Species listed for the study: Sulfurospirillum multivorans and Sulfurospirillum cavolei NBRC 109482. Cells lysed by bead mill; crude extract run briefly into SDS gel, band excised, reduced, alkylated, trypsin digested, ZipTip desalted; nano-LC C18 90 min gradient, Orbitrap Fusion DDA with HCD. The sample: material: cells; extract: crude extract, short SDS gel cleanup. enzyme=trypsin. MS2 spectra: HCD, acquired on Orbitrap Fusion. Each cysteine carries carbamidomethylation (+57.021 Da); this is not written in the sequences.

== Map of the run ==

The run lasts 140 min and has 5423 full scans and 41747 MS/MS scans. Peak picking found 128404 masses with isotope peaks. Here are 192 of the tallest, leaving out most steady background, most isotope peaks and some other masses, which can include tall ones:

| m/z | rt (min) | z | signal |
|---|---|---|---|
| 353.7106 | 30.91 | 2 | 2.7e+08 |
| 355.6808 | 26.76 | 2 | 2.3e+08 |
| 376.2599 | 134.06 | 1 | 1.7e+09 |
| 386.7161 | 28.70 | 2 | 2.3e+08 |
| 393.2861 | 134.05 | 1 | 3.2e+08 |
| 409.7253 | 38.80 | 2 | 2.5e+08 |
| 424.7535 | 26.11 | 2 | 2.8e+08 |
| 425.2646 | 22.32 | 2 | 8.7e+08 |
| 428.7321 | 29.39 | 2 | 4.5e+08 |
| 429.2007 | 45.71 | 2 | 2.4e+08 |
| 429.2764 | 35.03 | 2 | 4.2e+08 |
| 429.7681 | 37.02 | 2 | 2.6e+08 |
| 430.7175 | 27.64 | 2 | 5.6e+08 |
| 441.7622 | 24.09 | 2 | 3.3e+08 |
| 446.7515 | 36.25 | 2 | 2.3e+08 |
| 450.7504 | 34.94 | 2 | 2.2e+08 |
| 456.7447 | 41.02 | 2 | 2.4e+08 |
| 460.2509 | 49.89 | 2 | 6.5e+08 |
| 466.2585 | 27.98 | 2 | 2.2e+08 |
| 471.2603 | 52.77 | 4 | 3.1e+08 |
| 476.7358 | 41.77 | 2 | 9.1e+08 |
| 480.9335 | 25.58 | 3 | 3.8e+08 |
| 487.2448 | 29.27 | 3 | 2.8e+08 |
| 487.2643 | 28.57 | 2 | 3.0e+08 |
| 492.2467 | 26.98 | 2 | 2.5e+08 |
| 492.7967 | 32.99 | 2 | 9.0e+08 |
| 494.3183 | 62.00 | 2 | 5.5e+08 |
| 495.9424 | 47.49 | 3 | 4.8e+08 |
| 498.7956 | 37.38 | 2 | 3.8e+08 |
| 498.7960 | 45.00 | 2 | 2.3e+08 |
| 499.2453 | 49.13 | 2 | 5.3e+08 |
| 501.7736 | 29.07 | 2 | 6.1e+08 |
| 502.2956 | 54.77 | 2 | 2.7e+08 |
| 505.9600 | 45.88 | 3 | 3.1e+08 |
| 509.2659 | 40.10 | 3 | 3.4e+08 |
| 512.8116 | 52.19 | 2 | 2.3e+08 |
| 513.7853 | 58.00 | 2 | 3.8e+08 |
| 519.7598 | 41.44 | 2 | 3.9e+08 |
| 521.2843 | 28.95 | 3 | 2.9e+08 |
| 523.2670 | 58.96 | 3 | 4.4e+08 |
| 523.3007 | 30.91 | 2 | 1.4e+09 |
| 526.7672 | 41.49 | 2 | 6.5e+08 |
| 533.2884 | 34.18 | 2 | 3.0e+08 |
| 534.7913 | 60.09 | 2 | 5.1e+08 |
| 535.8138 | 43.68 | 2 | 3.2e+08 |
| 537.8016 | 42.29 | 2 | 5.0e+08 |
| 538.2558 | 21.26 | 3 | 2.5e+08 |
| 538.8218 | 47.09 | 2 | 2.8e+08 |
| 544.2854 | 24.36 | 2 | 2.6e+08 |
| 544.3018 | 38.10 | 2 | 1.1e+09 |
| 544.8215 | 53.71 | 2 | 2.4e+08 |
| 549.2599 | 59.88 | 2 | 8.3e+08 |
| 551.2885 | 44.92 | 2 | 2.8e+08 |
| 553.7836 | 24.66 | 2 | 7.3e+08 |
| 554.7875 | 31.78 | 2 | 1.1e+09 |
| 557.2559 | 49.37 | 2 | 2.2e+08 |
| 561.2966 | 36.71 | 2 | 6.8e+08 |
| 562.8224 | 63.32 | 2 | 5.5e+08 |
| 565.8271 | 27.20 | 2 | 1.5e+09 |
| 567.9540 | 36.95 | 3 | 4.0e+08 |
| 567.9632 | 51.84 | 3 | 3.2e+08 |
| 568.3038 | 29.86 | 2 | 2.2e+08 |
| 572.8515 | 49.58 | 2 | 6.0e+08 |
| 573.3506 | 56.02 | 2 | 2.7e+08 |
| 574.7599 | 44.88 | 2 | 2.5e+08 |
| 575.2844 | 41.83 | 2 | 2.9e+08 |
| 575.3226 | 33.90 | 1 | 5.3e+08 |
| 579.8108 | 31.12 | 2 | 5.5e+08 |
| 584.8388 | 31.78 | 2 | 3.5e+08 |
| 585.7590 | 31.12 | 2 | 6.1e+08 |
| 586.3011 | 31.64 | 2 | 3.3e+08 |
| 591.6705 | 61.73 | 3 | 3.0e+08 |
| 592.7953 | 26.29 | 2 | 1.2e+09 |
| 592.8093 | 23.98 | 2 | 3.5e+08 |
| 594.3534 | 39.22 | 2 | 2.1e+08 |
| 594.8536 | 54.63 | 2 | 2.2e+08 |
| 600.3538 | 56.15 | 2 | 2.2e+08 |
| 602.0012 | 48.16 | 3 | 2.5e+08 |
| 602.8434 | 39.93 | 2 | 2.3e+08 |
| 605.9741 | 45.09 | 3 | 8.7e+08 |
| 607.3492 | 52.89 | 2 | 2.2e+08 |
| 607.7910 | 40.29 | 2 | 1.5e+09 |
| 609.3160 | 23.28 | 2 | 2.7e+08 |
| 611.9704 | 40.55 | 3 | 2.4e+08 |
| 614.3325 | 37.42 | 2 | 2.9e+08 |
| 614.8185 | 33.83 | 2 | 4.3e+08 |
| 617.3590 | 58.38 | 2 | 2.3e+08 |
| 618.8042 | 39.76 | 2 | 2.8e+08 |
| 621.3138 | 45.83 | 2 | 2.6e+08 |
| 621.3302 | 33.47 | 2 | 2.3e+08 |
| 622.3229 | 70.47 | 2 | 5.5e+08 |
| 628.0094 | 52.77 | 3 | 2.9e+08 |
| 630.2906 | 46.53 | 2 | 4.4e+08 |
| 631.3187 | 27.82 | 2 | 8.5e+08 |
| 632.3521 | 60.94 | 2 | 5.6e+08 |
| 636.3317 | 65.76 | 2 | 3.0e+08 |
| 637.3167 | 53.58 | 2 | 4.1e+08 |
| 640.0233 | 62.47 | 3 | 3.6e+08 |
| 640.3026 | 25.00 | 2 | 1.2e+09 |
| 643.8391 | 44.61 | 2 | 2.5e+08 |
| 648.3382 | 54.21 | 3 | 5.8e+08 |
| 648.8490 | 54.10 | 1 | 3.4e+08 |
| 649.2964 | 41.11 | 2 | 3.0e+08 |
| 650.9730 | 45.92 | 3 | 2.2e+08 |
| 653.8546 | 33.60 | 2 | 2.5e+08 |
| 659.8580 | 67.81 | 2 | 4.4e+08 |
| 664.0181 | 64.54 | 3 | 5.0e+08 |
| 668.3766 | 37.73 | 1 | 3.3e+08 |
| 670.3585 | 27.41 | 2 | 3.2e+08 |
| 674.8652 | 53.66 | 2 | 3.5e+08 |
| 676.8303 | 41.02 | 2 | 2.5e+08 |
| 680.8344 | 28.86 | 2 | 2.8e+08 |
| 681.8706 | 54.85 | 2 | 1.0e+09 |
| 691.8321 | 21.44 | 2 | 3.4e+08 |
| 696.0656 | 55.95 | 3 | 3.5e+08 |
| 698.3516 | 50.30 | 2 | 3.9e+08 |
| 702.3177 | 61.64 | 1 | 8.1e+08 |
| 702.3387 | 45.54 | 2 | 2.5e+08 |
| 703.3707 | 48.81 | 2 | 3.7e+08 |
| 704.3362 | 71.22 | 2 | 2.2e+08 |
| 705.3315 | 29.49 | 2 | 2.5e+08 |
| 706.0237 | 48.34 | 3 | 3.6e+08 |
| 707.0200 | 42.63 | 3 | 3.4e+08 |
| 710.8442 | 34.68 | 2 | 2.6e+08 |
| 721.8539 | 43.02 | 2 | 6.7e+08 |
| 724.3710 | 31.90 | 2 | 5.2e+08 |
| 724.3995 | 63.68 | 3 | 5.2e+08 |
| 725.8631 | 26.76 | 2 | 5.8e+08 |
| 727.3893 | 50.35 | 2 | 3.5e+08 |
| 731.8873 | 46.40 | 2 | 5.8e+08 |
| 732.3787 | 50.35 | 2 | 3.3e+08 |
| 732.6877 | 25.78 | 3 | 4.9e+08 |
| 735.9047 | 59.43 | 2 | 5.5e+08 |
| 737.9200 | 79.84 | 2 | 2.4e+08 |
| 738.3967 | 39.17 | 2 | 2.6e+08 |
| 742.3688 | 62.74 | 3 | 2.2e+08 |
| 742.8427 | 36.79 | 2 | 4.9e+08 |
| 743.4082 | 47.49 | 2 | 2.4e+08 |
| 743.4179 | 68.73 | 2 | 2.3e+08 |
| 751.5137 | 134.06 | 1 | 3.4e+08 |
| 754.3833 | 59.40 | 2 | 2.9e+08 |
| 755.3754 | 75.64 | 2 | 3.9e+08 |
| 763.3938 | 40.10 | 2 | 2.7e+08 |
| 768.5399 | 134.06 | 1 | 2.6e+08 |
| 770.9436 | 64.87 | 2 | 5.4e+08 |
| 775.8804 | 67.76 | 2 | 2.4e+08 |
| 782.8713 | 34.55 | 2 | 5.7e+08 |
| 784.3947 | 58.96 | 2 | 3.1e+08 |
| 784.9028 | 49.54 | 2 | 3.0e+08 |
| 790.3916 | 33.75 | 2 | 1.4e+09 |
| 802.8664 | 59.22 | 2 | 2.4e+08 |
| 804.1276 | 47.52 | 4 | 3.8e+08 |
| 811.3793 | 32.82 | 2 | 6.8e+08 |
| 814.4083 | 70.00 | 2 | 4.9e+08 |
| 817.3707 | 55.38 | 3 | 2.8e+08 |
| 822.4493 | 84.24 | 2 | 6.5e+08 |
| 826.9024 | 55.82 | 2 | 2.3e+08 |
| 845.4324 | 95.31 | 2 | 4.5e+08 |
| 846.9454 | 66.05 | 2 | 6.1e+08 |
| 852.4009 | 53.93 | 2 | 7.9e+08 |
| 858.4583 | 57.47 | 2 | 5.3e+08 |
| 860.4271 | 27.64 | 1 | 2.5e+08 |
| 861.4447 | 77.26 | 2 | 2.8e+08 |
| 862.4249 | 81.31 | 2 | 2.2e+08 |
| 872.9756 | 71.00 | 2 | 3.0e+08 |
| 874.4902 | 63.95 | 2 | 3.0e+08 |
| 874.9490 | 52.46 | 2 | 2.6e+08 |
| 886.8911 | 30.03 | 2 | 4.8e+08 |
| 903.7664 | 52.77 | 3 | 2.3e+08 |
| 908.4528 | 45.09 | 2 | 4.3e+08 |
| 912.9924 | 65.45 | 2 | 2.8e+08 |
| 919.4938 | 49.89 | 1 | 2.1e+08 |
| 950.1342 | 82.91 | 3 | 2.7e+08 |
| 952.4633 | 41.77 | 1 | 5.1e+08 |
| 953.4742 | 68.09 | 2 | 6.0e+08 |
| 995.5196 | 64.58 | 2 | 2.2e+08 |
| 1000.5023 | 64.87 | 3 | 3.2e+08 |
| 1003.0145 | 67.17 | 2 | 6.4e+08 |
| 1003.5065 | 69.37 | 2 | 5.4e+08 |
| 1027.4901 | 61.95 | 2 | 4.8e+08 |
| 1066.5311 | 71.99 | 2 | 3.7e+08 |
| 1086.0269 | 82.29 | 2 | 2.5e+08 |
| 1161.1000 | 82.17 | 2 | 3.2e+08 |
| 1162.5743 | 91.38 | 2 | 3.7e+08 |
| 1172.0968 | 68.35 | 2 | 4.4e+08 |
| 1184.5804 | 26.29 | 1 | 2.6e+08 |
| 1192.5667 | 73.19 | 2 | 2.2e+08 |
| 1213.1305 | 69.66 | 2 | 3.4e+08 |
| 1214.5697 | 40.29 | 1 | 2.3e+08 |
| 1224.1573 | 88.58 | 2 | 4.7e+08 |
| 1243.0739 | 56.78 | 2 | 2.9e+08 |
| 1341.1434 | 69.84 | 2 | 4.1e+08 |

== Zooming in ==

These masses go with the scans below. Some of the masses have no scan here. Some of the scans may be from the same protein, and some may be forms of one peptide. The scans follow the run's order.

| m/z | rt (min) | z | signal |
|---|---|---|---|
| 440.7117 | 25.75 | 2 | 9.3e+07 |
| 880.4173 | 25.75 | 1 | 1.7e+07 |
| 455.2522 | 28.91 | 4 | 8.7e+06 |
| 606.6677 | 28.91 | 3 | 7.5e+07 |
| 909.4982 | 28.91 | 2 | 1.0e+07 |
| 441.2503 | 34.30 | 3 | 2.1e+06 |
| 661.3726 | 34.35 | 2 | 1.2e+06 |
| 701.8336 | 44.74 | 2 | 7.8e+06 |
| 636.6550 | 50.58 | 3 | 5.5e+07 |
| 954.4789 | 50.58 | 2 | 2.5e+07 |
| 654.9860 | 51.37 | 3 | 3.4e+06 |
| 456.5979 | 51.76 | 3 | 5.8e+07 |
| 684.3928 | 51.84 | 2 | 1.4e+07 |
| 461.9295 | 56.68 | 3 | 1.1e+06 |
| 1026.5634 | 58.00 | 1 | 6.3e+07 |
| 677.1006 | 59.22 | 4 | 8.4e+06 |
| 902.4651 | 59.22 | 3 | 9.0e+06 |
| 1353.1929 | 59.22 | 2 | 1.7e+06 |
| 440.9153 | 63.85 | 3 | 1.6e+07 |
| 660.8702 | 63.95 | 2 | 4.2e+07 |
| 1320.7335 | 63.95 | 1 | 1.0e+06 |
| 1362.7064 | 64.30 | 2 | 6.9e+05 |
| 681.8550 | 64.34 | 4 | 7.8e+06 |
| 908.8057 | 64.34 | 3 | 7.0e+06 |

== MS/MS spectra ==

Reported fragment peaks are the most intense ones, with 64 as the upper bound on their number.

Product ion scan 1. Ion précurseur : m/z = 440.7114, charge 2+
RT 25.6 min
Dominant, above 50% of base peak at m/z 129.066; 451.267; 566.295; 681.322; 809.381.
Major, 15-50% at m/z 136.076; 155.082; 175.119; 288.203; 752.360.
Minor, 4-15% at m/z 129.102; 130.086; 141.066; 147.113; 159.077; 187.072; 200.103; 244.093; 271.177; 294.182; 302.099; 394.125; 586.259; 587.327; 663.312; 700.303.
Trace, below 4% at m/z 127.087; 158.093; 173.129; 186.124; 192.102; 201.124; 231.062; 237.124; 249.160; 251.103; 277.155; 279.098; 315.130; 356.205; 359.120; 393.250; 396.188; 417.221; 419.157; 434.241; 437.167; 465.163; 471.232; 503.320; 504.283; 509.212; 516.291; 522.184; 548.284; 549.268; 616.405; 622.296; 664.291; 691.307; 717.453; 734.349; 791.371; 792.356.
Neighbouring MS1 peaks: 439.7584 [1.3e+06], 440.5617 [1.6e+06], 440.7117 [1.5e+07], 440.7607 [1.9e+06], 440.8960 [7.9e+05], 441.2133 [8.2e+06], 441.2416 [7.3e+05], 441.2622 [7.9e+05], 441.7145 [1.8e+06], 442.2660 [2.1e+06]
Fragment ions: y1 +R 175.119, y2 +I 288.203, y3 +Y 451.267, y4 +D 566.295, y5 +D 681.322, y6 +A 752.360, y7 +G 809.381, b2 +AG 129.066, b3 +A 200.103, b4 +D 315.130, y1-NH3 158.093, y2-NH3 271.177, y3-NH3 434.241, y4-H2O 548.284, y4-NH3 549.268, y5-H2O 663.312, y5-NH3 664.291, y6-H2O 734.349, y7-H2O 791.371, y7-NH3 792.356, y7-H2O^2 396.188, internal AD-CO 159.077, internal AD 187.072, internal DD 231.062, internal GAD 244.093, internal YI-CO 249.160, internal DY-CO 251.103, internal YI 277.155, internal DY 279.098, internal ADD 302.099, internal GADD 359.120, internal DDY 394.125, internal ADDY 465.163, imm. Y 136.076
Best candidate: AGADDYIR
Confidence: 0.99
Other candidates: none in contention
From: Two-component system response regulator (SMUL_0314, A0AA86AJC0)

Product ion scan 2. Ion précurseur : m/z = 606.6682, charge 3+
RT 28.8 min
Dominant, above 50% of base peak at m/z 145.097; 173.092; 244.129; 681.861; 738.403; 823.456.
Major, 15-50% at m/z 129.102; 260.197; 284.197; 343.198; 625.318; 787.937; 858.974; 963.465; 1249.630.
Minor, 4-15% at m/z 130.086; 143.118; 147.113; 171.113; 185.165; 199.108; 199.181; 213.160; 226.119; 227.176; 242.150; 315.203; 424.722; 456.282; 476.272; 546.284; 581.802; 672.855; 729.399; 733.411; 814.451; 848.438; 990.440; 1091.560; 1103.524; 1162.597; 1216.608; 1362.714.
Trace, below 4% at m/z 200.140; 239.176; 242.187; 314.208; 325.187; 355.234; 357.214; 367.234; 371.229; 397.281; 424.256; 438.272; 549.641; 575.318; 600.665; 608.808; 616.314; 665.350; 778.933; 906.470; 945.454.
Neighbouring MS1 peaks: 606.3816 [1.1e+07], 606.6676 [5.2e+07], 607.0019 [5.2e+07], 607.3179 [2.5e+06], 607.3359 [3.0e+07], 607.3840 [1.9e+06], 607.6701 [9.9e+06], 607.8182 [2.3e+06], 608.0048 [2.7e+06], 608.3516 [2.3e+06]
Fragment ions: y1 +K 147.113, y2 +I 260.197, y4 +SE 476.272, y6 +KE 733.411, y7 +D 848.438, y7^2 424.722, y8 +D 963.465, y9 +K 1091.560, y9^2 546.284, y10 +A 1162.597, y10^2 581.802, y11 +S 1249.630, y11^2 625.318, y12 +I 1362.714, y12^2 681.861, y13^2 +I 738.403, y14^2 +V 787.937, y15^2 +A 823.456, y16^2 +A 858.974, b2 +TA 173.092, b3 +A 244.129, b4 +V 343.198, b5 +I 456.282, y1-H2O 129.102, y1-NH3 130.086, y2-H2O 242.187, y3-H2O 371.229, y8-H2O 945.454, y11-H2O^2 616.314, y12-H2O^2 672.855, y13-H2O^2 729.399, y14-H2O^2 778.933, y15-H2O^2 814.451, b3-H2O 226.119, b4-H2O 325.187, b5-H2O 438.272, a2 145.097, a4 315.203, p-H2O^3 600.665, internal AV-CO 143.118, internal AV 171.113, internal VI-CO 185.165, internal II-CO 199.181, internal AK 200.140, internal VI 213.160, internal II 227.176, internal AAV 242.150, internal AVI 284.197, internal IIS 314.208, internal AAVI 355.234, internal AVII 397.281
Best candidate: TAAVIISAKDDKESEIK
Confidence: 0.99
Other candidates: none in contention
From: Two-component system response regulator (SMUL_0314, A0AA86AJC0)

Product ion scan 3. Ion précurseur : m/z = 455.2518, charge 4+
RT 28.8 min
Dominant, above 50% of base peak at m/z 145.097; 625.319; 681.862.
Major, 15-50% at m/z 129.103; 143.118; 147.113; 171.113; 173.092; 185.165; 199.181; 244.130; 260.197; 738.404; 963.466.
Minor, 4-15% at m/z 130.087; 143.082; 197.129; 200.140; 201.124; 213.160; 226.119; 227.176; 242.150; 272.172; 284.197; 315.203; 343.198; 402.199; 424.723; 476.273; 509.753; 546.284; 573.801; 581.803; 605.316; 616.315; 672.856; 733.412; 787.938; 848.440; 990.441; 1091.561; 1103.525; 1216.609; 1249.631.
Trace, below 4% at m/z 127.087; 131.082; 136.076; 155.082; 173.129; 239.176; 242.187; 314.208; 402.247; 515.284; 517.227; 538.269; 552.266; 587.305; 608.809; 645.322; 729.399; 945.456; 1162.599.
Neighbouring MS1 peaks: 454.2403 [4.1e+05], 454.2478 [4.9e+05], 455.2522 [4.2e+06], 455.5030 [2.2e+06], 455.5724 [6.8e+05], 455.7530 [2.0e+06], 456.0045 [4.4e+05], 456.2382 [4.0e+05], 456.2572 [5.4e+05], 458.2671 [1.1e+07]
The same neutral mass as scan 2, in a different charge state and at about the same time. The peaks in common include scan 2's y9^2, y10, y10^2, y11, y11^2, y12^2, y13^2 and y14^2.
Fragment ions: y1 +K 147.113, y2 +I 260.197, y4 +SE 476.273, y5 +E 605.316, y6 +K 733.412, y7 +D 848.440, y7^2 424.723, y8 +D 963.466, y9 +K 1091.561, y9^2 546.284, y10 +A 1162.599, y10^2 581.803, y11 +S 1249.631, y11^2 625.319, y12^2 +I 681.862, y13^2 +I 738.404, y14^2 +V 787.938, b2 +TA 173.092, b3 +A 244.130, b4 +V 343.198, y1-H2O 129.103, y1-NH3 130.087, y2-H2O 242.187, y5-H2O 587.305, y8-H2O 945.456, y11-H2O^2 616.315, y12-H2O^2 672.856, y13-H2O^2 729.399, b2-H2O 155.082, b3-H2O 226.119, a2 145.097, a4 315.203, internal AA 143.082, internal AV-CO 143.118, internal AV 171.113, internal IS-CO 173.129, internal VI-CO 185.165, internal II-CO 199.181, internal AK 200.140, internal IS 201.124, internal VI 213.160, internal II 227.176, internal AAV 242.150, internal AVI 284.197, internal IIS 314.208, internal SAKD 402.199
Best candidate: TAAVIISAKDDKESEIK
Confidence: 0.99
Other candidates: none in contention
From: Two-component system response regulator (SMUL_0314, A0AA86AJC0)

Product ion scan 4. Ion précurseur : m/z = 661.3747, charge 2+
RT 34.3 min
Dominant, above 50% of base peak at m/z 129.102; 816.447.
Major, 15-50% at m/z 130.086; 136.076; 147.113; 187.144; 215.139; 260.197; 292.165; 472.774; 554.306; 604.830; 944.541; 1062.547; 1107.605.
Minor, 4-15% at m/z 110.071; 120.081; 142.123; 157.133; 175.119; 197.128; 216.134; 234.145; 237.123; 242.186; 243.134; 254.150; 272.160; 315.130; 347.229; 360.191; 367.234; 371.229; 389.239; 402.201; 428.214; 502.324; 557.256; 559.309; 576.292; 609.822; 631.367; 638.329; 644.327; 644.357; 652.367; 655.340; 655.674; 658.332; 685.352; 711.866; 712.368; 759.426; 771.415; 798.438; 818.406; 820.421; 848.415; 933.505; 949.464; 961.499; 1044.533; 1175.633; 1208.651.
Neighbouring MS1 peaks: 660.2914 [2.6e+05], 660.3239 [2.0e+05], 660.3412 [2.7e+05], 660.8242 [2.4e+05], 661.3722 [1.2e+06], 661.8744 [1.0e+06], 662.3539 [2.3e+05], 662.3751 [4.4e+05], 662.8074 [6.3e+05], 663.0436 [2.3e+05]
Fragment ions: y1 +K 147.113, y2 +L 260.197, y3 +E 389.239, y4 +I 502.324, y5 +E 631.367, y6 +Q 759.426, y7 +G 816.447, y8 +K 944.541, y8^2 472.774, y9 +Y 1107.605, y9^2 554.306, y10 +T 1208.651, y10^2 604.830, b2 +IT 215.139, b7 820.421, b8 +I 933.505, b9 +E 1062.547, b10 +L 1175.633, y1-H2O 129.102, y1-NH3 130.086, y2-H2O 242.186, y3-H2O 371.229, y7-H2O 798.438, b2-H2O 197.128, b3-H2O 360.191, b7-NH3^2 402.201, b9-H2O 1044.533, a2 187.144, p-H2O^2 652.367, internal EI 243.134, internal YK 292.165, internal GQE 315.130, internal GQEI 428.214, imm. Y 136.076
Best candidate: ITYKGQEIELK
Confidence: 0.99
Other candidates: none in contention
From: Two-component system response regulator (SMUL_0314, A0AA86AJC0)

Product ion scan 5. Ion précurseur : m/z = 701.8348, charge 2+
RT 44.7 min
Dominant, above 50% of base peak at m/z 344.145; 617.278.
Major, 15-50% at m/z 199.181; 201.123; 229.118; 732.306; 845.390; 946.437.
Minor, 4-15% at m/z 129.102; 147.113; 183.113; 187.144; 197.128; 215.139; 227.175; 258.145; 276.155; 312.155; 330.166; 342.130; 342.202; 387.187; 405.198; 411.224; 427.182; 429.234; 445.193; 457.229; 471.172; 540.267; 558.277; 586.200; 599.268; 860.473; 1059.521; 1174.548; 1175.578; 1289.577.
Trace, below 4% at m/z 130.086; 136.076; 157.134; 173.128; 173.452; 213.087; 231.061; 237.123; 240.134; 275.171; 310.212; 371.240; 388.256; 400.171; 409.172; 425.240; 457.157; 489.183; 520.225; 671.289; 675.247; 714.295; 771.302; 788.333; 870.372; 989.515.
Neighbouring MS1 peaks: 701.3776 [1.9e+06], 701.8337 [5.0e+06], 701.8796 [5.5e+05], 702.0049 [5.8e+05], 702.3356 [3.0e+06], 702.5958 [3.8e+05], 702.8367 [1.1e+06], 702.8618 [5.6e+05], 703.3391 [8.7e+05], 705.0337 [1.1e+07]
Fragment ions: y1 +K 147.113, y2 +E 276.155, y3 +E 405.198, y4 +D 520.225, y5 +P 617.278, y6 +D 732.306, y7 +I 845.390, y8 +T 946.437, y9 +L 1059.521, y10 +D 1174.548, y11 +D 1289.577, b2 +ID 229.118, b3 +D 344.145, b4 +L 457.229, b5 +T 558.277, y1-H2O 129.102, y1-NH3 130.086, y2-H2O 258.145, y3-H2O 387.187, y5-H2O 599.268, y6-H2O 714.295, b5-H2O 540.267, a2 201.123, a4 429.234, internal LT-CO 187.144, internal LT-H2O 197.128, internal DP 213.087, internal LT 215.139, internal DD 231.061, internal DLT-H2O 312.155, internal DLT 330.166, internal PDE 342.130, internal DDLT 445.193, internal DPDE 457.157, internal PDEE 471.172
Best candidate: IDDLTIDPDEEK
Confidence: 0.99
Other candidates: none in contention
From: Two-component system response regulator (SMUL_0314, A0AA86AJC0)
Further peaks fit a co-eluting peptide: IIDAETEEIIQK (2+, m/z 701.38): b2 227.175, y2 275.171, b3 342.202, y3 388.256, y7 860.473, y8 989.515, y10 1175.578

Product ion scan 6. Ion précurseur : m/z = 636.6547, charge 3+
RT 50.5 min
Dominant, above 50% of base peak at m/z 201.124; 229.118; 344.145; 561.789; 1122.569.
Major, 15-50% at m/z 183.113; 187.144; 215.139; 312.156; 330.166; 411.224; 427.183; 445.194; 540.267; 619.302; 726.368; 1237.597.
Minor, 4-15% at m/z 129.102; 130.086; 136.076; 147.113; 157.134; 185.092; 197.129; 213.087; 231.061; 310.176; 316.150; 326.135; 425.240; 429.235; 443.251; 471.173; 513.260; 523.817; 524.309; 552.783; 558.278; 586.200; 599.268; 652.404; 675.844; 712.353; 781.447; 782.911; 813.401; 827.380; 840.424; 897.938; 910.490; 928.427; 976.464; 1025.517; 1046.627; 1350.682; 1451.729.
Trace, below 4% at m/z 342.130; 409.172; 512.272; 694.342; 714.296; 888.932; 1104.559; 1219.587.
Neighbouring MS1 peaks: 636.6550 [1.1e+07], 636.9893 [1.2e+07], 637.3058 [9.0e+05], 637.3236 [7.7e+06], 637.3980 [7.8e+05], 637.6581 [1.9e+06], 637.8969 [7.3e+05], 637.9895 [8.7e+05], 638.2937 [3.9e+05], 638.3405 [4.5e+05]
Relative to scan 5, this peptide measures about 505.29 Da heavier. The peaks in common include that scan's b2, b3, b5 and y1. Shifted by that mass: scan 5's y2 to 781.447 (y6 here), y3 to 910.490 (y7 here), y4 to 1025.517 (y8 here), y5 to 1122.569 (y9 here), y6 to 1237.597 (y10 here).
Fragment ions: y1 +K 147.113, y2 +Y 310.176, y3 +T 411.224, y4 +I 524.309, y5 +K 652.404, y6 +E 781.447, y7 +E 910.490, y8 +D 1025.517, y8^2 513.260, y9 +P 1122.569, y9^2 561.789, y10 +D 1237.597, y10^2 619.302, y11 +I 1350.682, y11^2 675.844, y12 +T 1451.729, y12^2 726.368, y13^2 +L 782.911, y14^2 +D 840.424, y15^2 +D 897.938, b2 +ID 229.118, b3 +D 344.145, b5 +LT 558.278, y1-H2O 129.102, y1-NH3 130.086, y9-H2O 1104.559, y9-H2O^2 552.783, y10-H2O 1219.587, y15-H2O^2 888.932, b3-H2O 326.135, b5-H2O 540.267, a2 201.124, a3 316.150, internal DP-CO 185.092, internal LT-CO 187.144, internal LT-H2O 197.129, internal DP 213.087, internal LT 215.139, internal DD 231.061, internal DLT-H2O 312.156, internal DLT 330.166, internal PDE 342.130, internal DLTI 443.251, internal DDLT 445.194, internal PDEE 471.173, internal PDEEK 599.268, internal PDEEKI 712.353, imm. Y 136.076
Best candidate: IDDLTIDPDEEKITYK
Confidence: 0.99
Other candidates: none in contention
From: Two-component system response regulator (SMUL_0314, A0AA86AJC0)

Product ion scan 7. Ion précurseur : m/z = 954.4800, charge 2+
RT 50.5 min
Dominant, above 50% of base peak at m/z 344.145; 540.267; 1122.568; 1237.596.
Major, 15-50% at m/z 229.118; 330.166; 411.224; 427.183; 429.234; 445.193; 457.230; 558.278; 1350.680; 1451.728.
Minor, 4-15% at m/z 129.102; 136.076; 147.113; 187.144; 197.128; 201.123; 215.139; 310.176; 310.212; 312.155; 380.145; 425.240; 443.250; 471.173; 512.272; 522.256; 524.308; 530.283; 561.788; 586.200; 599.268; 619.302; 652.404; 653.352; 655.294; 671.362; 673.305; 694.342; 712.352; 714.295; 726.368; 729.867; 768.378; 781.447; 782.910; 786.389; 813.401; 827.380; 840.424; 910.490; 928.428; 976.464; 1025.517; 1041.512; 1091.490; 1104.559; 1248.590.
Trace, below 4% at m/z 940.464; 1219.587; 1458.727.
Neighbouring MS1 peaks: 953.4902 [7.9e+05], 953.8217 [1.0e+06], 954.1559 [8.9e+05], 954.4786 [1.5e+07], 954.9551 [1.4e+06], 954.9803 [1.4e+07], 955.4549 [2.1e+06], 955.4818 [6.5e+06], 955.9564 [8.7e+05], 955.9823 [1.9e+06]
The same neutral mass as scan 6, in a different charge state and at about the same time. Recurring here: that scan's y9^2, y10, y10^2, y11, y12, y12^2, y13^2 and y14^2.
Fragment ions: y1 +K 147.113, y2 +Y 310.176, y3 +T 411.224, y4 +I 524.308, y5 +K 652.404, y6 +E 781.447, y7 +E 910.490, y8 +D 1025.517, y9 +P 1122.568, y9^2 561.788, y10 +D 1237.596, y10^2 619.302, y11 +I 1350.680, y12 +T 1451.728, y12^2 726.368, y13^2 +L 782.910, y14^2 +D 840.424, b2 +ID 229.118, b3 +D 344.145, b4 +L 457.230, b5 +T 558.278, b6 +I 671.362, b7 +D 786.389, y1-H2O 129.102, y9-H2O 1104.559, y10-H2O 1219.587, b5-H2O 540.267, b6-H2O 653.352, b7-H2O 768.378, a2 201.123, a4 429.234, a5 530.283, internal LT-CO 187.144, internal LT-H2O 197.128, internal LT 215.139, internal DLT-H2O 312.155, internal DLT 330.166, internal DLTI 443.250, internal DDLT 445.193, internal PDEE 471.173, internal PDEEK 599.268, internal PDEEKI 712.352, imm. Y 136.076
Best candidate: IDDLTIDPDEEKITYK
Confidence: 0.99
Other candidates: none in contention
From: Two-component system response regulator (SMUL_0314, A0AA86AJC0)

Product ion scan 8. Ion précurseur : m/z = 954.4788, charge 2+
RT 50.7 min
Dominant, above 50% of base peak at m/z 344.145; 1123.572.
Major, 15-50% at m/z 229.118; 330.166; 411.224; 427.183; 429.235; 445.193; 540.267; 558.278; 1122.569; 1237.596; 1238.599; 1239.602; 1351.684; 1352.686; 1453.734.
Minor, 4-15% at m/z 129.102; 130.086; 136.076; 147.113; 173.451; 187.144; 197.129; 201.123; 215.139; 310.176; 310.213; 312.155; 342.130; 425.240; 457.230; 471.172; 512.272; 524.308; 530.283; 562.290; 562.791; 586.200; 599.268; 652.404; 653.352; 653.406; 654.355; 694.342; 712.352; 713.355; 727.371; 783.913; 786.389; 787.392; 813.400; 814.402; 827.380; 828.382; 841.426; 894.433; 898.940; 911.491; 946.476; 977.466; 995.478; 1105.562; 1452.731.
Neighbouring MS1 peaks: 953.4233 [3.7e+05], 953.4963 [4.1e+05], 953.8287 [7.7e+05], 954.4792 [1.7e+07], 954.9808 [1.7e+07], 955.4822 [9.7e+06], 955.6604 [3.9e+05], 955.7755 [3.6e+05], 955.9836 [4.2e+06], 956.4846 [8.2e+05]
Same neutral mass as scan 6, at another charge and at about the same time. Recurring here: scan 6's b5, y1, y2, y3, y4, y5, y9 and y10.
Fragment ions: y1 +K 147.113, y2 +Y 310.176, y3 +T 411.224, y4 +I 524.308, y5 +K 652.404, y9 1122.569, y10 +D 1237.596, b2 +ID 229.118, b3 +D 344.145, b4 +L 457.230, b5 +T 558.278, b7 +ID 786.389, y1-H2O 129.102, y1-NH3 130.086, b5-H2O 540.267, b6-H2O 653.352, a2 201.123, a4 429.235, a5 530.283, internal DLT-H2O 312.155, internal DLT 330.166, internal PDE 342.130, internal DDLT 445.193, internal PDEE 471.172, internal PDEEK 599.268, internal PDEEKI 712.352, imm. Y 136.076
Best candidate: IDDLTIDPDEEKITYK
Confidence: 0.99
Other candidates: none in contention
From: Two-component system response regulator (SMUL_0314, A0AA86AJC0)

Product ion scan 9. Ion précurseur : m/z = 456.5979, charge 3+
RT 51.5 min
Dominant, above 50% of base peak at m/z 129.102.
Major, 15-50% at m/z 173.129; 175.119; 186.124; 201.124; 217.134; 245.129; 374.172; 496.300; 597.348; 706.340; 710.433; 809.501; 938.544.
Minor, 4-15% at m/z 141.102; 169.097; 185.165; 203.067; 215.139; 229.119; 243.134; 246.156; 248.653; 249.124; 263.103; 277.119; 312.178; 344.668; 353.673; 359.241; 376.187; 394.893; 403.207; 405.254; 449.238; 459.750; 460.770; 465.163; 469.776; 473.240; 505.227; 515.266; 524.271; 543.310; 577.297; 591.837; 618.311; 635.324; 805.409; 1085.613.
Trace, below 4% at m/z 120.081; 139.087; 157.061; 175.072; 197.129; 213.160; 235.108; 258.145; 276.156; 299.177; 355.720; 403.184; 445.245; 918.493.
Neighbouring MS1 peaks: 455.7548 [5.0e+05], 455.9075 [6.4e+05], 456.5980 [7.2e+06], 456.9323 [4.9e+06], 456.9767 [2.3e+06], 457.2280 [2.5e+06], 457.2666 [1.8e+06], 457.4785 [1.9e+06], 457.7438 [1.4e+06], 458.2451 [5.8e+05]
Fragment ions: y1 +R 175.119, y2 +A 246.156, y3 +L 359.241, y4 +H 496.300, y4^2 248.653, y5 +T 597.348, y5^2 299.177, y6 +L 710.433, y6^2 355.720, y7 +V 809.501, y7^2 405.254, y8 +E 938.544, y8^2 469.776, y9 +F 1085.613, y9^2 543.310, y10^2 +P 591.837, y10^3 394.893, b2 +GK 186.124, y8-H2O^2 460.770, b2-NH3 169.097, internal PFE 374.172, internal FEV 376.187, internal PFEV 473.240, imm. F 120.081
Best candidate: GKPFEVLTHLAR
Confidence: 0.99
Other candidates: none in contention
From: Two-component system response regulator (SMUL_0314, A0AA86AJC0)

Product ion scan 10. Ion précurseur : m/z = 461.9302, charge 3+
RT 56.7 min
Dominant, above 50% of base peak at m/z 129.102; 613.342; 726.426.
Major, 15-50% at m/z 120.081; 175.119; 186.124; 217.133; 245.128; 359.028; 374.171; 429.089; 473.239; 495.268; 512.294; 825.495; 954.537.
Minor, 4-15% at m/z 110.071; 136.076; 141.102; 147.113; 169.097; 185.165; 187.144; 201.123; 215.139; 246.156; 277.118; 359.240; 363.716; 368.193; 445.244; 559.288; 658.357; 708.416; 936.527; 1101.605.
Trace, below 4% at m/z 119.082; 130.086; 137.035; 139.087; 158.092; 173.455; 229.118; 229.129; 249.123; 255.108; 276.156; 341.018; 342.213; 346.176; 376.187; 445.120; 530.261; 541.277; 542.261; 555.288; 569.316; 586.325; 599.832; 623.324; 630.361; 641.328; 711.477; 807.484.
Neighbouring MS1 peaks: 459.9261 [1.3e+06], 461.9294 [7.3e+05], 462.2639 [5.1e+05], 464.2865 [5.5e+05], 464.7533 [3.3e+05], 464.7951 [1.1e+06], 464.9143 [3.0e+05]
Relative to scan 9, the neutral mass is about 16.00 Da heavier. The peaks in common include scan 9's b2, y1, y2 and y3. Moved by the same mass, divided by the ion's charge: scan 9's y4 to 512.294, y5 to 613.342, y6 to 726.426, y6^2 to 363.716, y7 to 825.495.
Fragment ions: y1 +R 175.119, y2 +A 246.156, y3 +L 359.240, y4 +H[+15.9949] 512.294, y5 +T 613.342, y6 +L 726.426, y6^2 363.716, y7 +V 825.495, y8 +E 954.537, y9 +F 1101.605, y10^2 +P 599.832, b2 +GK 186.124, b5 +PFE 559.288, b6 +V 658.357, y1-NH3 158.092, y2-NH3 229.129, y3-NH3 342.213, y4-NH3 495.268, y6-H2O 708.416, y7-H2O 807.484, y8-H2O 936.527, b2-NH3 169.097, b5-H2O 541.277, b5-NH3 542.261, b6-NH3 641.328, a6 630.361, internal LT-CO 187.144, internal EV-CO 201.123, internal LT 215.139, internal PF-CO 217.133, internal EV 229.118, internal PF 245.128, internal FE-CO 249.123, internal TH[+15.9949] 255.108, internal FE 277.118, internal LTH[+15.9949] 368.193, internal PFE 374.171, internal FEV 376.187, internal PFEV 473.239, internal PFEVL 586.325, imm. H 110.071, imm. F 120.081
Best candidate: GKPFEVLTH[+15.9949]LAR
Confidence: 0.90
Other candidates: none in contention
From: Two-component system response regulator (SMUL_0314, A0AA86AJC0)

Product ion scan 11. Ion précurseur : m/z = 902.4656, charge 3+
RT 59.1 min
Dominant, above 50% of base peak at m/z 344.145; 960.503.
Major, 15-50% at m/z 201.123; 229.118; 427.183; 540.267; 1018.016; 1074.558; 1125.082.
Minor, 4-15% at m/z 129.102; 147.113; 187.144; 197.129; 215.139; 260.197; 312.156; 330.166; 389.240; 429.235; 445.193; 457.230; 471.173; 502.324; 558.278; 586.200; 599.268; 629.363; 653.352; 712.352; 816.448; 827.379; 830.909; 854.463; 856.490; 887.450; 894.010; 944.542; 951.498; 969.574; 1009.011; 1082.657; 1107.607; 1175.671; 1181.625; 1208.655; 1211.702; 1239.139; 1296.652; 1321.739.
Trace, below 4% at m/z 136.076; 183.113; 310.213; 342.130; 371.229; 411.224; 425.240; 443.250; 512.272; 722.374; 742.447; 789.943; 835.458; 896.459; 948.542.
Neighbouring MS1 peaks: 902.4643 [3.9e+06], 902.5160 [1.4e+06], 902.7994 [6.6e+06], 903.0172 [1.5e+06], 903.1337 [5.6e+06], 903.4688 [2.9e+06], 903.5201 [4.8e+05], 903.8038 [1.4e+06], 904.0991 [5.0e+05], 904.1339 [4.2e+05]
Relative to scan 7, this peptide measures about 797.43 Da heavier. Shared peaks include that scan's b2, b3, b4, b5 and y1. Shifted by that mass, divided by the ion's charge: that scan's y2 to 1107.607 (y9 here), y3 to 1208.655 (y10 here), y4 to 1321.739 (y11 here), y9^2 to 960.503 (y16^2 here), y10^2 to 1018.016 (y17^2 here).
Fragment ions: y1 +K 147.113, y2 +L 260.197, y3 +E 389.240, y4 +I 502.324, y7 +GQE 816.448, y8 +K 944.542, y9 +Y 1107.607, y10 +T 1208.655, y11 +I 1321.739, y13^2 +EK 789.943, y14^2 +E 854.463, y16^2 +PD 960.503, y17^2 +D 1018.016, y18^2 +I 1074.558, y19^2 +T 1125.082, y20^2 +L 1181.625, y21^2 +D 1239.139, y22^2 +D 1296.652, b2 +ID 229.118, b3 +D 344.145, b4 +L 457.230, b5 +T 558.278, y1-H2O 129.102, y3-H2O 371.229, y16-H2O^2 951.498, y17-H2O^2 1009.011, b5-H2O 540.267, b6-H2O 653.352, a2 201.123, a4 429.235, p-H2O^3 896.459, internal LT-CO 187.144, internal LT-H2O 197.129, internal LT 215.139, internal DLT-H2O 312.156, internal DLT 330.166, internal PDE 342.130, internal DLTI 443.250, internal DDLT 445.193, internal PDEE 471.173, internal PDEEK 599.268, internal PDEEKI 712.352, imm. Y 136.076
Best candidate: IDDLTIDPDEEKITYKGQEIELK
Confidence: 0.99
Other candidates: none in contention
From: Two-component system response regulator (SMUL_0314, A0AA86AJC0)

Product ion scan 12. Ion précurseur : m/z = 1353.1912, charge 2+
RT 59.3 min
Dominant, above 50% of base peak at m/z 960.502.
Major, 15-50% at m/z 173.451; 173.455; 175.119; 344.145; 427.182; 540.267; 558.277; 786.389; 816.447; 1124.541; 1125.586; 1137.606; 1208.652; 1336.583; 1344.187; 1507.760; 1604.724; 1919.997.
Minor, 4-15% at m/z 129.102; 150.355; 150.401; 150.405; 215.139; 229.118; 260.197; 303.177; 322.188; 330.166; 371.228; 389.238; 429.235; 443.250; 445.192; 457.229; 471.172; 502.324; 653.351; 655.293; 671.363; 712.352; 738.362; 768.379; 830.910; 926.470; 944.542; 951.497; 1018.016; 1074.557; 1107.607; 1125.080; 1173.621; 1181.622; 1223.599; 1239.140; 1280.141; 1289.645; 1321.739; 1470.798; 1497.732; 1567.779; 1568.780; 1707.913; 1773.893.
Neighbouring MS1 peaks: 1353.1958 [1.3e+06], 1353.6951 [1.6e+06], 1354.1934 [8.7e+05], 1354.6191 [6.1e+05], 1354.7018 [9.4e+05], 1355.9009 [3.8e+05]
The same neutral mass as scan 11, at another charge and at about the same time. The peaks in common include scan 11's y10, y11, y16^2, y17^2, y18^2, y19^2, y20^2 and y21^2.
Fragment ions: y2 +LK 260.197, y3 +E 389.238, y4 +I 502.324, y7 +GQE 816.447, y8 +K 944.542, y9 +Y 1107.607, y10 +T 1208.652, y11 +I 1321.739, y14 +EEK 1707.913, y16 +PD 1919.997, y16^2 960.502, y17^2 +D 1018.016, y18^2 +I 1074.557, y19^2 +T 1125.080, y20^2 +L 1181.622, y21^2 +D 1239.140, b2 +ID 229.118, b3 +D 344.145, b4 +L 457.229, b5 +T 558.277, b6 +I 671.363, b7 +D 786.389, b13 1497.732, b21^2 1223.599, b22^2 +L 1280.141, y1-H2O 129.102, y3-H2O 371.228, y16-H2O^2 951.497, b5-H2O 540.267, b6-H2O 653.351, b7-H2O 768.379, a4 429.235, p-H2O^2 1344.187, internal LT 215.139, internal DLT 330.166, internal DLTI 443.250, internal DDLT 445.192, internal PDEE 471.172, internal PDEEKI 712.352, y19^2 M+1 1125.586
Best candidate: IDDLTIDPDEEKITYKGQEIELK
Confidence: 0.99
Other candidates: none in contention
From: Two-component system response regulator (SMUL_0314, A0AA86AJC0)

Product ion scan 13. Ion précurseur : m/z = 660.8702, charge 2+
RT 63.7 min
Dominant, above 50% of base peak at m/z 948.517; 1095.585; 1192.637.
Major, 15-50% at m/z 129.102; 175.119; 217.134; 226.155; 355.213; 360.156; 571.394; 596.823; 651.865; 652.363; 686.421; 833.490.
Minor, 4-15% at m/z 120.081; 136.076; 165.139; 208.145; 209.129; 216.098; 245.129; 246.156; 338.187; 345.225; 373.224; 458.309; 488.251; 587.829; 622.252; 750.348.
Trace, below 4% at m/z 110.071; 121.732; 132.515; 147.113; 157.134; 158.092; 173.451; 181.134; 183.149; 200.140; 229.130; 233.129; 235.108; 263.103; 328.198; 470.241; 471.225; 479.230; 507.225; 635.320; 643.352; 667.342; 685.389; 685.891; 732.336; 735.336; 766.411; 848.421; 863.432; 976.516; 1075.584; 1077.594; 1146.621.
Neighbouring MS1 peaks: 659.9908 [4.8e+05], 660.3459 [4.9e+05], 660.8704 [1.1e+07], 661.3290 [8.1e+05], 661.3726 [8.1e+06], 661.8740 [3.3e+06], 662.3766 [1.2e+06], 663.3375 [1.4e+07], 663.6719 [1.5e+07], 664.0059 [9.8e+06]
Fragment ions: y1 +R 175.119, y2 +A 246.156, y3 +V 345.225, y4 +L 458.309, y5 +I 571.394, y6 +D 686.421, y7 +F 833.490, y8 +D 948.517, y9 +F 1095.585, y10 +P 1192.637, y10^2 596.823, b2 +KP 226.155, b3 +F 373.224, b4 +D 488.251, b5 +F 635.320, b6 +D 750.348, b7 +I 863.432, b8 +L 976.516, b9 +V 1075.584, b10 +A 1146.621, y1-NH3 158.092, y2-NH3 229.130, y3-NH3 328.198, b2-H2O 208.145, b2-NH3 209.129, b3-H2O 355.213, b4-H2O 470.241, b4-NH3 471.225, b6-H2O 732.336, p-H2O^2 651.865, p-NH3^2 652.363, internal PF-CO 217.134, internal FD-CO 235.108, internal PF 245.129, internal FD 263.103, internal PFD 360.156, internal PFDF 507.225, internal PFDFD 622.252, internal PFDFDI 735.336, imm. F 120.081
Best candidate: KPFDFDILVAR
Confidence: 0.99
Other candidates: none in contention
From: Two-component system response regulator (SMUL_0314, A0AA86AJC0)

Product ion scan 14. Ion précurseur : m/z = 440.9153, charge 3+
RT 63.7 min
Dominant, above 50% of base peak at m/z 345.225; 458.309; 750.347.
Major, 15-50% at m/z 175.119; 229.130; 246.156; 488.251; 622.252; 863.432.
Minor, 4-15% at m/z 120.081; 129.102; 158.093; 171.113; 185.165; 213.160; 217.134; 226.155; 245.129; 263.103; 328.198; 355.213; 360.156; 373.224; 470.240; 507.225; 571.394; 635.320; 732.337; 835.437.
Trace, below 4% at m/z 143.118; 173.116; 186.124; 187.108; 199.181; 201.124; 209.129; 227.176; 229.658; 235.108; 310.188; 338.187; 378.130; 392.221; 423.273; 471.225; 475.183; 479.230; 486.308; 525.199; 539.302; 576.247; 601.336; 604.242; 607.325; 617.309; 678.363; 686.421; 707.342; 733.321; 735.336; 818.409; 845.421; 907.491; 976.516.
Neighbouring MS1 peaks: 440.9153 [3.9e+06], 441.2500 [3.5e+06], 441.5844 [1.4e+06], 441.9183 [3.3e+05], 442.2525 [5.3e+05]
Same neutral mass as scan 13, at another charge and at about the same time. The peaks in common include scan 13's b7, b8, y1, y2, y3, y4, y5 and y6.
Fragment ions: y1 +R 175.119, y2 +A 246.156, y3 +V 345.225, y3^2 173.116, y4 +L 458.309, y4^2 229.658, y5 +I 571.394, y6 +D 686.421, b2 +KP 226.155, b3 +F 373.224, b4 +D 488.251, b5 +F 635.320, b6 +D 750.347, b7 +I 863.432, b8 +L 976.516, y1-NH3 158.093, y2-NH3 229.130, y3-NH3 328.198, b2-NH3 209.129, b3-H2O 355.213, b4-H2O 470.240, b4-NH3 471.225, b5-H2O 617.309, b6-H2O 732.337, b6-NH3 733.321, b7-H2O 845.421, a5 607.325, a7 835.437, internal VA-CO 143.118, internal VA 171.113, internal LV-CO 185.165, internal IL-CO 199.181, internal LV 213.160, internal PF-CO 217.134, internal IL 227.176, internal FD-CO 235.108, internal PF 245.129, internal FD 263.103, internal PFD 360.156, internal DFD 378.130, internal PFDF 507.225, internal FDFD 525.199, internal PFDFD 622.252, internal PFDFDI 735.336, imm. F 120.081
Best candidate: KPFDFDILVAR
Confidence: 0.99
Other candidates: none in contention
From: Two-component system response regulator (SMUL_0314, A0AA86AJC0)

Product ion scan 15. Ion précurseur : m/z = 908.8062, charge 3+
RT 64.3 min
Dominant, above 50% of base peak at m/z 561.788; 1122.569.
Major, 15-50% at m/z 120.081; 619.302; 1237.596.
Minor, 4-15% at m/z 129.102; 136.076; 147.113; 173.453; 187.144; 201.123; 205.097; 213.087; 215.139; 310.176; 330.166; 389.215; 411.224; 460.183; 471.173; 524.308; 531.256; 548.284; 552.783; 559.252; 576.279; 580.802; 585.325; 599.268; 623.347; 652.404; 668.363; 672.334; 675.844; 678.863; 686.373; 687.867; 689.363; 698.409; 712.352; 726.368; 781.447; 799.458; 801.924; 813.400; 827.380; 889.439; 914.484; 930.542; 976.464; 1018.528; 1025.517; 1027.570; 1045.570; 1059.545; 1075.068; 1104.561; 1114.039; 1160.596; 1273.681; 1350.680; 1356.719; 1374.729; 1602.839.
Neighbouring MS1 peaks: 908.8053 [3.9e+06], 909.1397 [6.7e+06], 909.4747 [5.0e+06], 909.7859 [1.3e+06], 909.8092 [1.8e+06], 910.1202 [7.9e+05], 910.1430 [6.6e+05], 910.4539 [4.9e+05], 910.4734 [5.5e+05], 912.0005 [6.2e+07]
Compared with scan 7, the neutral mass is about 816.45 Da heavier. Recurring here: scan 7's y6, y8, y9, y9^2, y10, y10^2, y11 and y12^2. Shifted by that mass: that scan's b2 to 1045.570 (b10 here), b3 to 1160.596 (b11 here), b4 to 1273.681 (b12 here), b5 to 1374.729 (b13 here), b7 to 1602.839 (b15 here).
Fragment ions: y1 +K 147.113, y2 +Y 310.176, y3 +T 411.224, y4 +I 524.308, y5 +K 652.404, y6 +E 781.447, y8 +DE 1025.517, y9 +P 1122.569, y9^2 561.788, y10 +D 1237.596, y10^2 619.302, y11 +I 1350.680, y11^2 675.844, y12^2 +T 726.368, y17^2 1018.528, y18^2 +I 1075.068, b2 +FG 205.097, b6 576.279, b7 +I 689.363, b9 +KI 930.542, b10 +D 1045.570, b11 +D 1160.596, b11^2 580.802, b12 +L 1273.681, b13 +T 1374.729, b13^2 687.867, b15 +ID 1602.839, b15^2 801.924, y1-H2O 129.102, y9-H2O 1104.561, y9-H2O^2 552.783, b5-NH3 460.183, b6-NH3 559.252, b7-NH3 672.334, b13-H2O 1356.719, b13-H2O^2 678.863, a6 548.284, internal LT-CO 187.144, internal DP 213.087, internal LT 215.139, internal DLT 330.166, internal PDEE 471.173, internal PDEEK 599.268, internal PDEEKI 712.352, imm. F 120.081, imm. Y 136.076
Best candidate: FGGTNVIKIDDLTIDPDEEKITYK
Confidence: 0.99
Other candidates: none in contention
From: Two-component system response regulator (SMUL_0314, A0AA86AJC0)

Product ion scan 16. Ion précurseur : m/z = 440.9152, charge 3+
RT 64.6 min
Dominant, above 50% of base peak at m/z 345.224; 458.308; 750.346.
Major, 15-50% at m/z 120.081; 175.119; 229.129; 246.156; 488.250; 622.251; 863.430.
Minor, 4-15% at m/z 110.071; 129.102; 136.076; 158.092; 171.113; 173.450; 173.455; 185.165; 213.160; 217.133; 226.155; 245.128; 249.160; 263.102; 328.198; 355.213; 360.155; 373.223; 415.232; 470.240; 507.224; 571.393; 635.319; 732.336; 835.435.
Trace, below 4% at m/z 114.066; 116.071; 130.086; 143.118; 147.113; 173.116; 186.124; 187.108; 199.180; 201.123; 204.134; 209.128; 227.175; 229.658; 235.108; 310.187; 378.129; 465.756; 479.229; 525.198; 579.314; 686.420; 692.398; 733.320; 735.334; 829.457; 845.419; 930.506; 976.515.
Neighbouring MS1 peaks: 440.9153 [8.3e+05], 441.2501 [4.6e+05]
The same precursor as scan 14. The peaks in common include that scan's y1, y2, y3, y3^2, y4, y4^2, y5 and y6.
Fragment ions: y1 +R 175.119, y2 +A 246.156, y3 +V 345.224, y3^2 173.116, y4 +L 458.308, y4^2 229.658, y5 +I 571.393, y6 +D 686.420, b2 +KP 226.155, b3 +F 373.223, b4 +D 488.250, b5 +F 635.319, b6 +D 750.346, b7 +I 863.430, b8 +L 976.515, y1-NH3 158.092, y2-NH3 229.129, y3-NH3 328.198, y8-H2O 930.506, y8-H2O^2 465.756, b2-NH3 209.128, b3-H2O 355.213, b4-H2O 470.240, b6-H2O 732.336, b6-NH3 733.320, b7-H2O 845.419, a7 835.435, internal VA-CO 143.118, internal VA 171.113, internal LV-CO 185.165, internal IL-CO 199.180, internal LV 213.160, internal PF-CO 217.133, internal IL 227.175, internal FD-CO 235.108, internal PF 245.128, internal FD 263.102, internal PFD 360.155, internal DFD 378.129, internal PFDF 507.224, internal FDFD 525.198, internal PFDFD 622.251, internal PFDFDI 735.334, imm. F 120.081
Best candidate: KPFDFDILVAR
Confidence: 0.99
Other candidates: none in contention
From: Two-component system response regulator (SMUL_0314, A0AA86AJC0)

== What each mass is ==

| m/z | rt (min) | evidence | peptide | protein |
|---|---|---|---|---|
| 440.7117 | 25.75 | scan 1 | AGADDYIR | Two-component system response regulator (A0AA86AJC0) |
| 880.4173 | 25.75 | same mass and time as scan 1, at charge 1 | AGADDYIR | Two-component system response regulator (A0AA86AJC0) |
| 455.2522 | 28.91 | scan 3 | TAAVIISAKDDKESEIK | Two-component system response regulator (A0AA86AJC0) |
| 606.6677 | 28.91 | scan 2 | TAAVIISAKDDKESEIK | Two-component system response regulator (A0AA86AJC0) |
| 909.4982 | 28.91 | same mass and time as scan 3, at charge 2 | TAAVIISAKDDKESEIK | Two-component system response regulator (A0AA86AJC0) |
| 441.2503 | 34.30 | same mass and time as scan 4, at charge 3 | ITYKGQEIELK | Two-component system response regulator (A0AA86AJC0) |
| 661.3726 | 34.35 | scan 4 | ITYKGQEIELK | Two-component system response regulator (A0AA86AJC0) |
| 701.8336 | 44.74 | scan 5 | IDDLTIDPDEEK | Two-component system response regulator (A0AA86AJC0) |
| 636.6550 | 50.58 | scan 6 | IDDLTIDPDEEKITYK | Two-component system response regulator (A0AA86AJC0) |
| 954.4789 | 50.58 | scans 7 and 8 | IDDLTIDPDEEKITYK | Two-component system response regulator (A0AA86AJC0) |
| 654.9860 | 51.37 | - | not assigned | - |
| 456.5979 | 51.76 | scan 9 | GKPFEVLTHLAR | Two-component system response regulator (A0AA86AJC0) |
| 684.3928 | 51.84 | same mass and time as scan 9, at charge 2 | GKPFEVLTHLAR | Two-component system response regulator (A0AA86AJC0) |
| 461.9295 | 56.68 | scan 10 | GKPFEVLTH[+15.9949]LAR | Two-component system response regulator (A0AA86AJC0) |
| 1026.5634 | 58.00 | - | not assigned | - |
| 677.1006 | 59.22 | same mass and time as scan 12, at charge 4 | IDDLTIDPDEEKITYKGQEIELK | Two-component system response regulator (A0AA86AJC0) |
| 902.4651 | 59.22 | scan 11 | IDDLTIDPDEEKITYKGQEIELK | Two-component system response regulator (A0AA86AJC0) |
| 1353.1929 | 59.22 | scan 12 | IDDLTIDPDEEKITYKGQEIELK | Two-component system response regulator (A0AA86AJC0) |
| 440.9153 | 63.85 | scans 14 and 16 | KPFDFDILVAR | Two-component system response regulator (A0AA86AJC0) |
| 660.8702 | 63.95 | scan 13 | KPFDFDILVAR | Two-component system response regulator (A0AA86AJC0) |
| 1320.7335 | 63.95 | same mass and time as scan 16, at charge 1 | KPFDFDILVAR | Two-component system response regulator (A0AA86AJC0) |
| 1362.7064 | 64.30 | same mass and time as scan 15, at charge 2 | FGGTNVIKIDDLTIDPDEEKITYK | Two-component system response regulator (A0AA86AJC0) |
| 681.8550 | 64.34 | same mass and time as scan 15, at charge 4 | FGGTNVIKIDDLTIDPDEEKITYK | Two-component system response regulator (A0AA86AJC0) |
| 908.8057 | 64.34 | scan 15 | FGGTNVIKIDDLTIDPDEEKITYK | Two-component system response regulator (A0AA86AJC0) |

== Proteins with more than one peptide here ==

- Scans 1, 2, 3, 4, 5, 6, 7, 8, 9, 10, 11, 12, 13, 14, 15 and 16: 9 peptides of Two-component system response regulator (SMUL_0314, A0AA86AJC0). These scans cover residues 73-89, 93-111 and 118-160 of its 223 residues.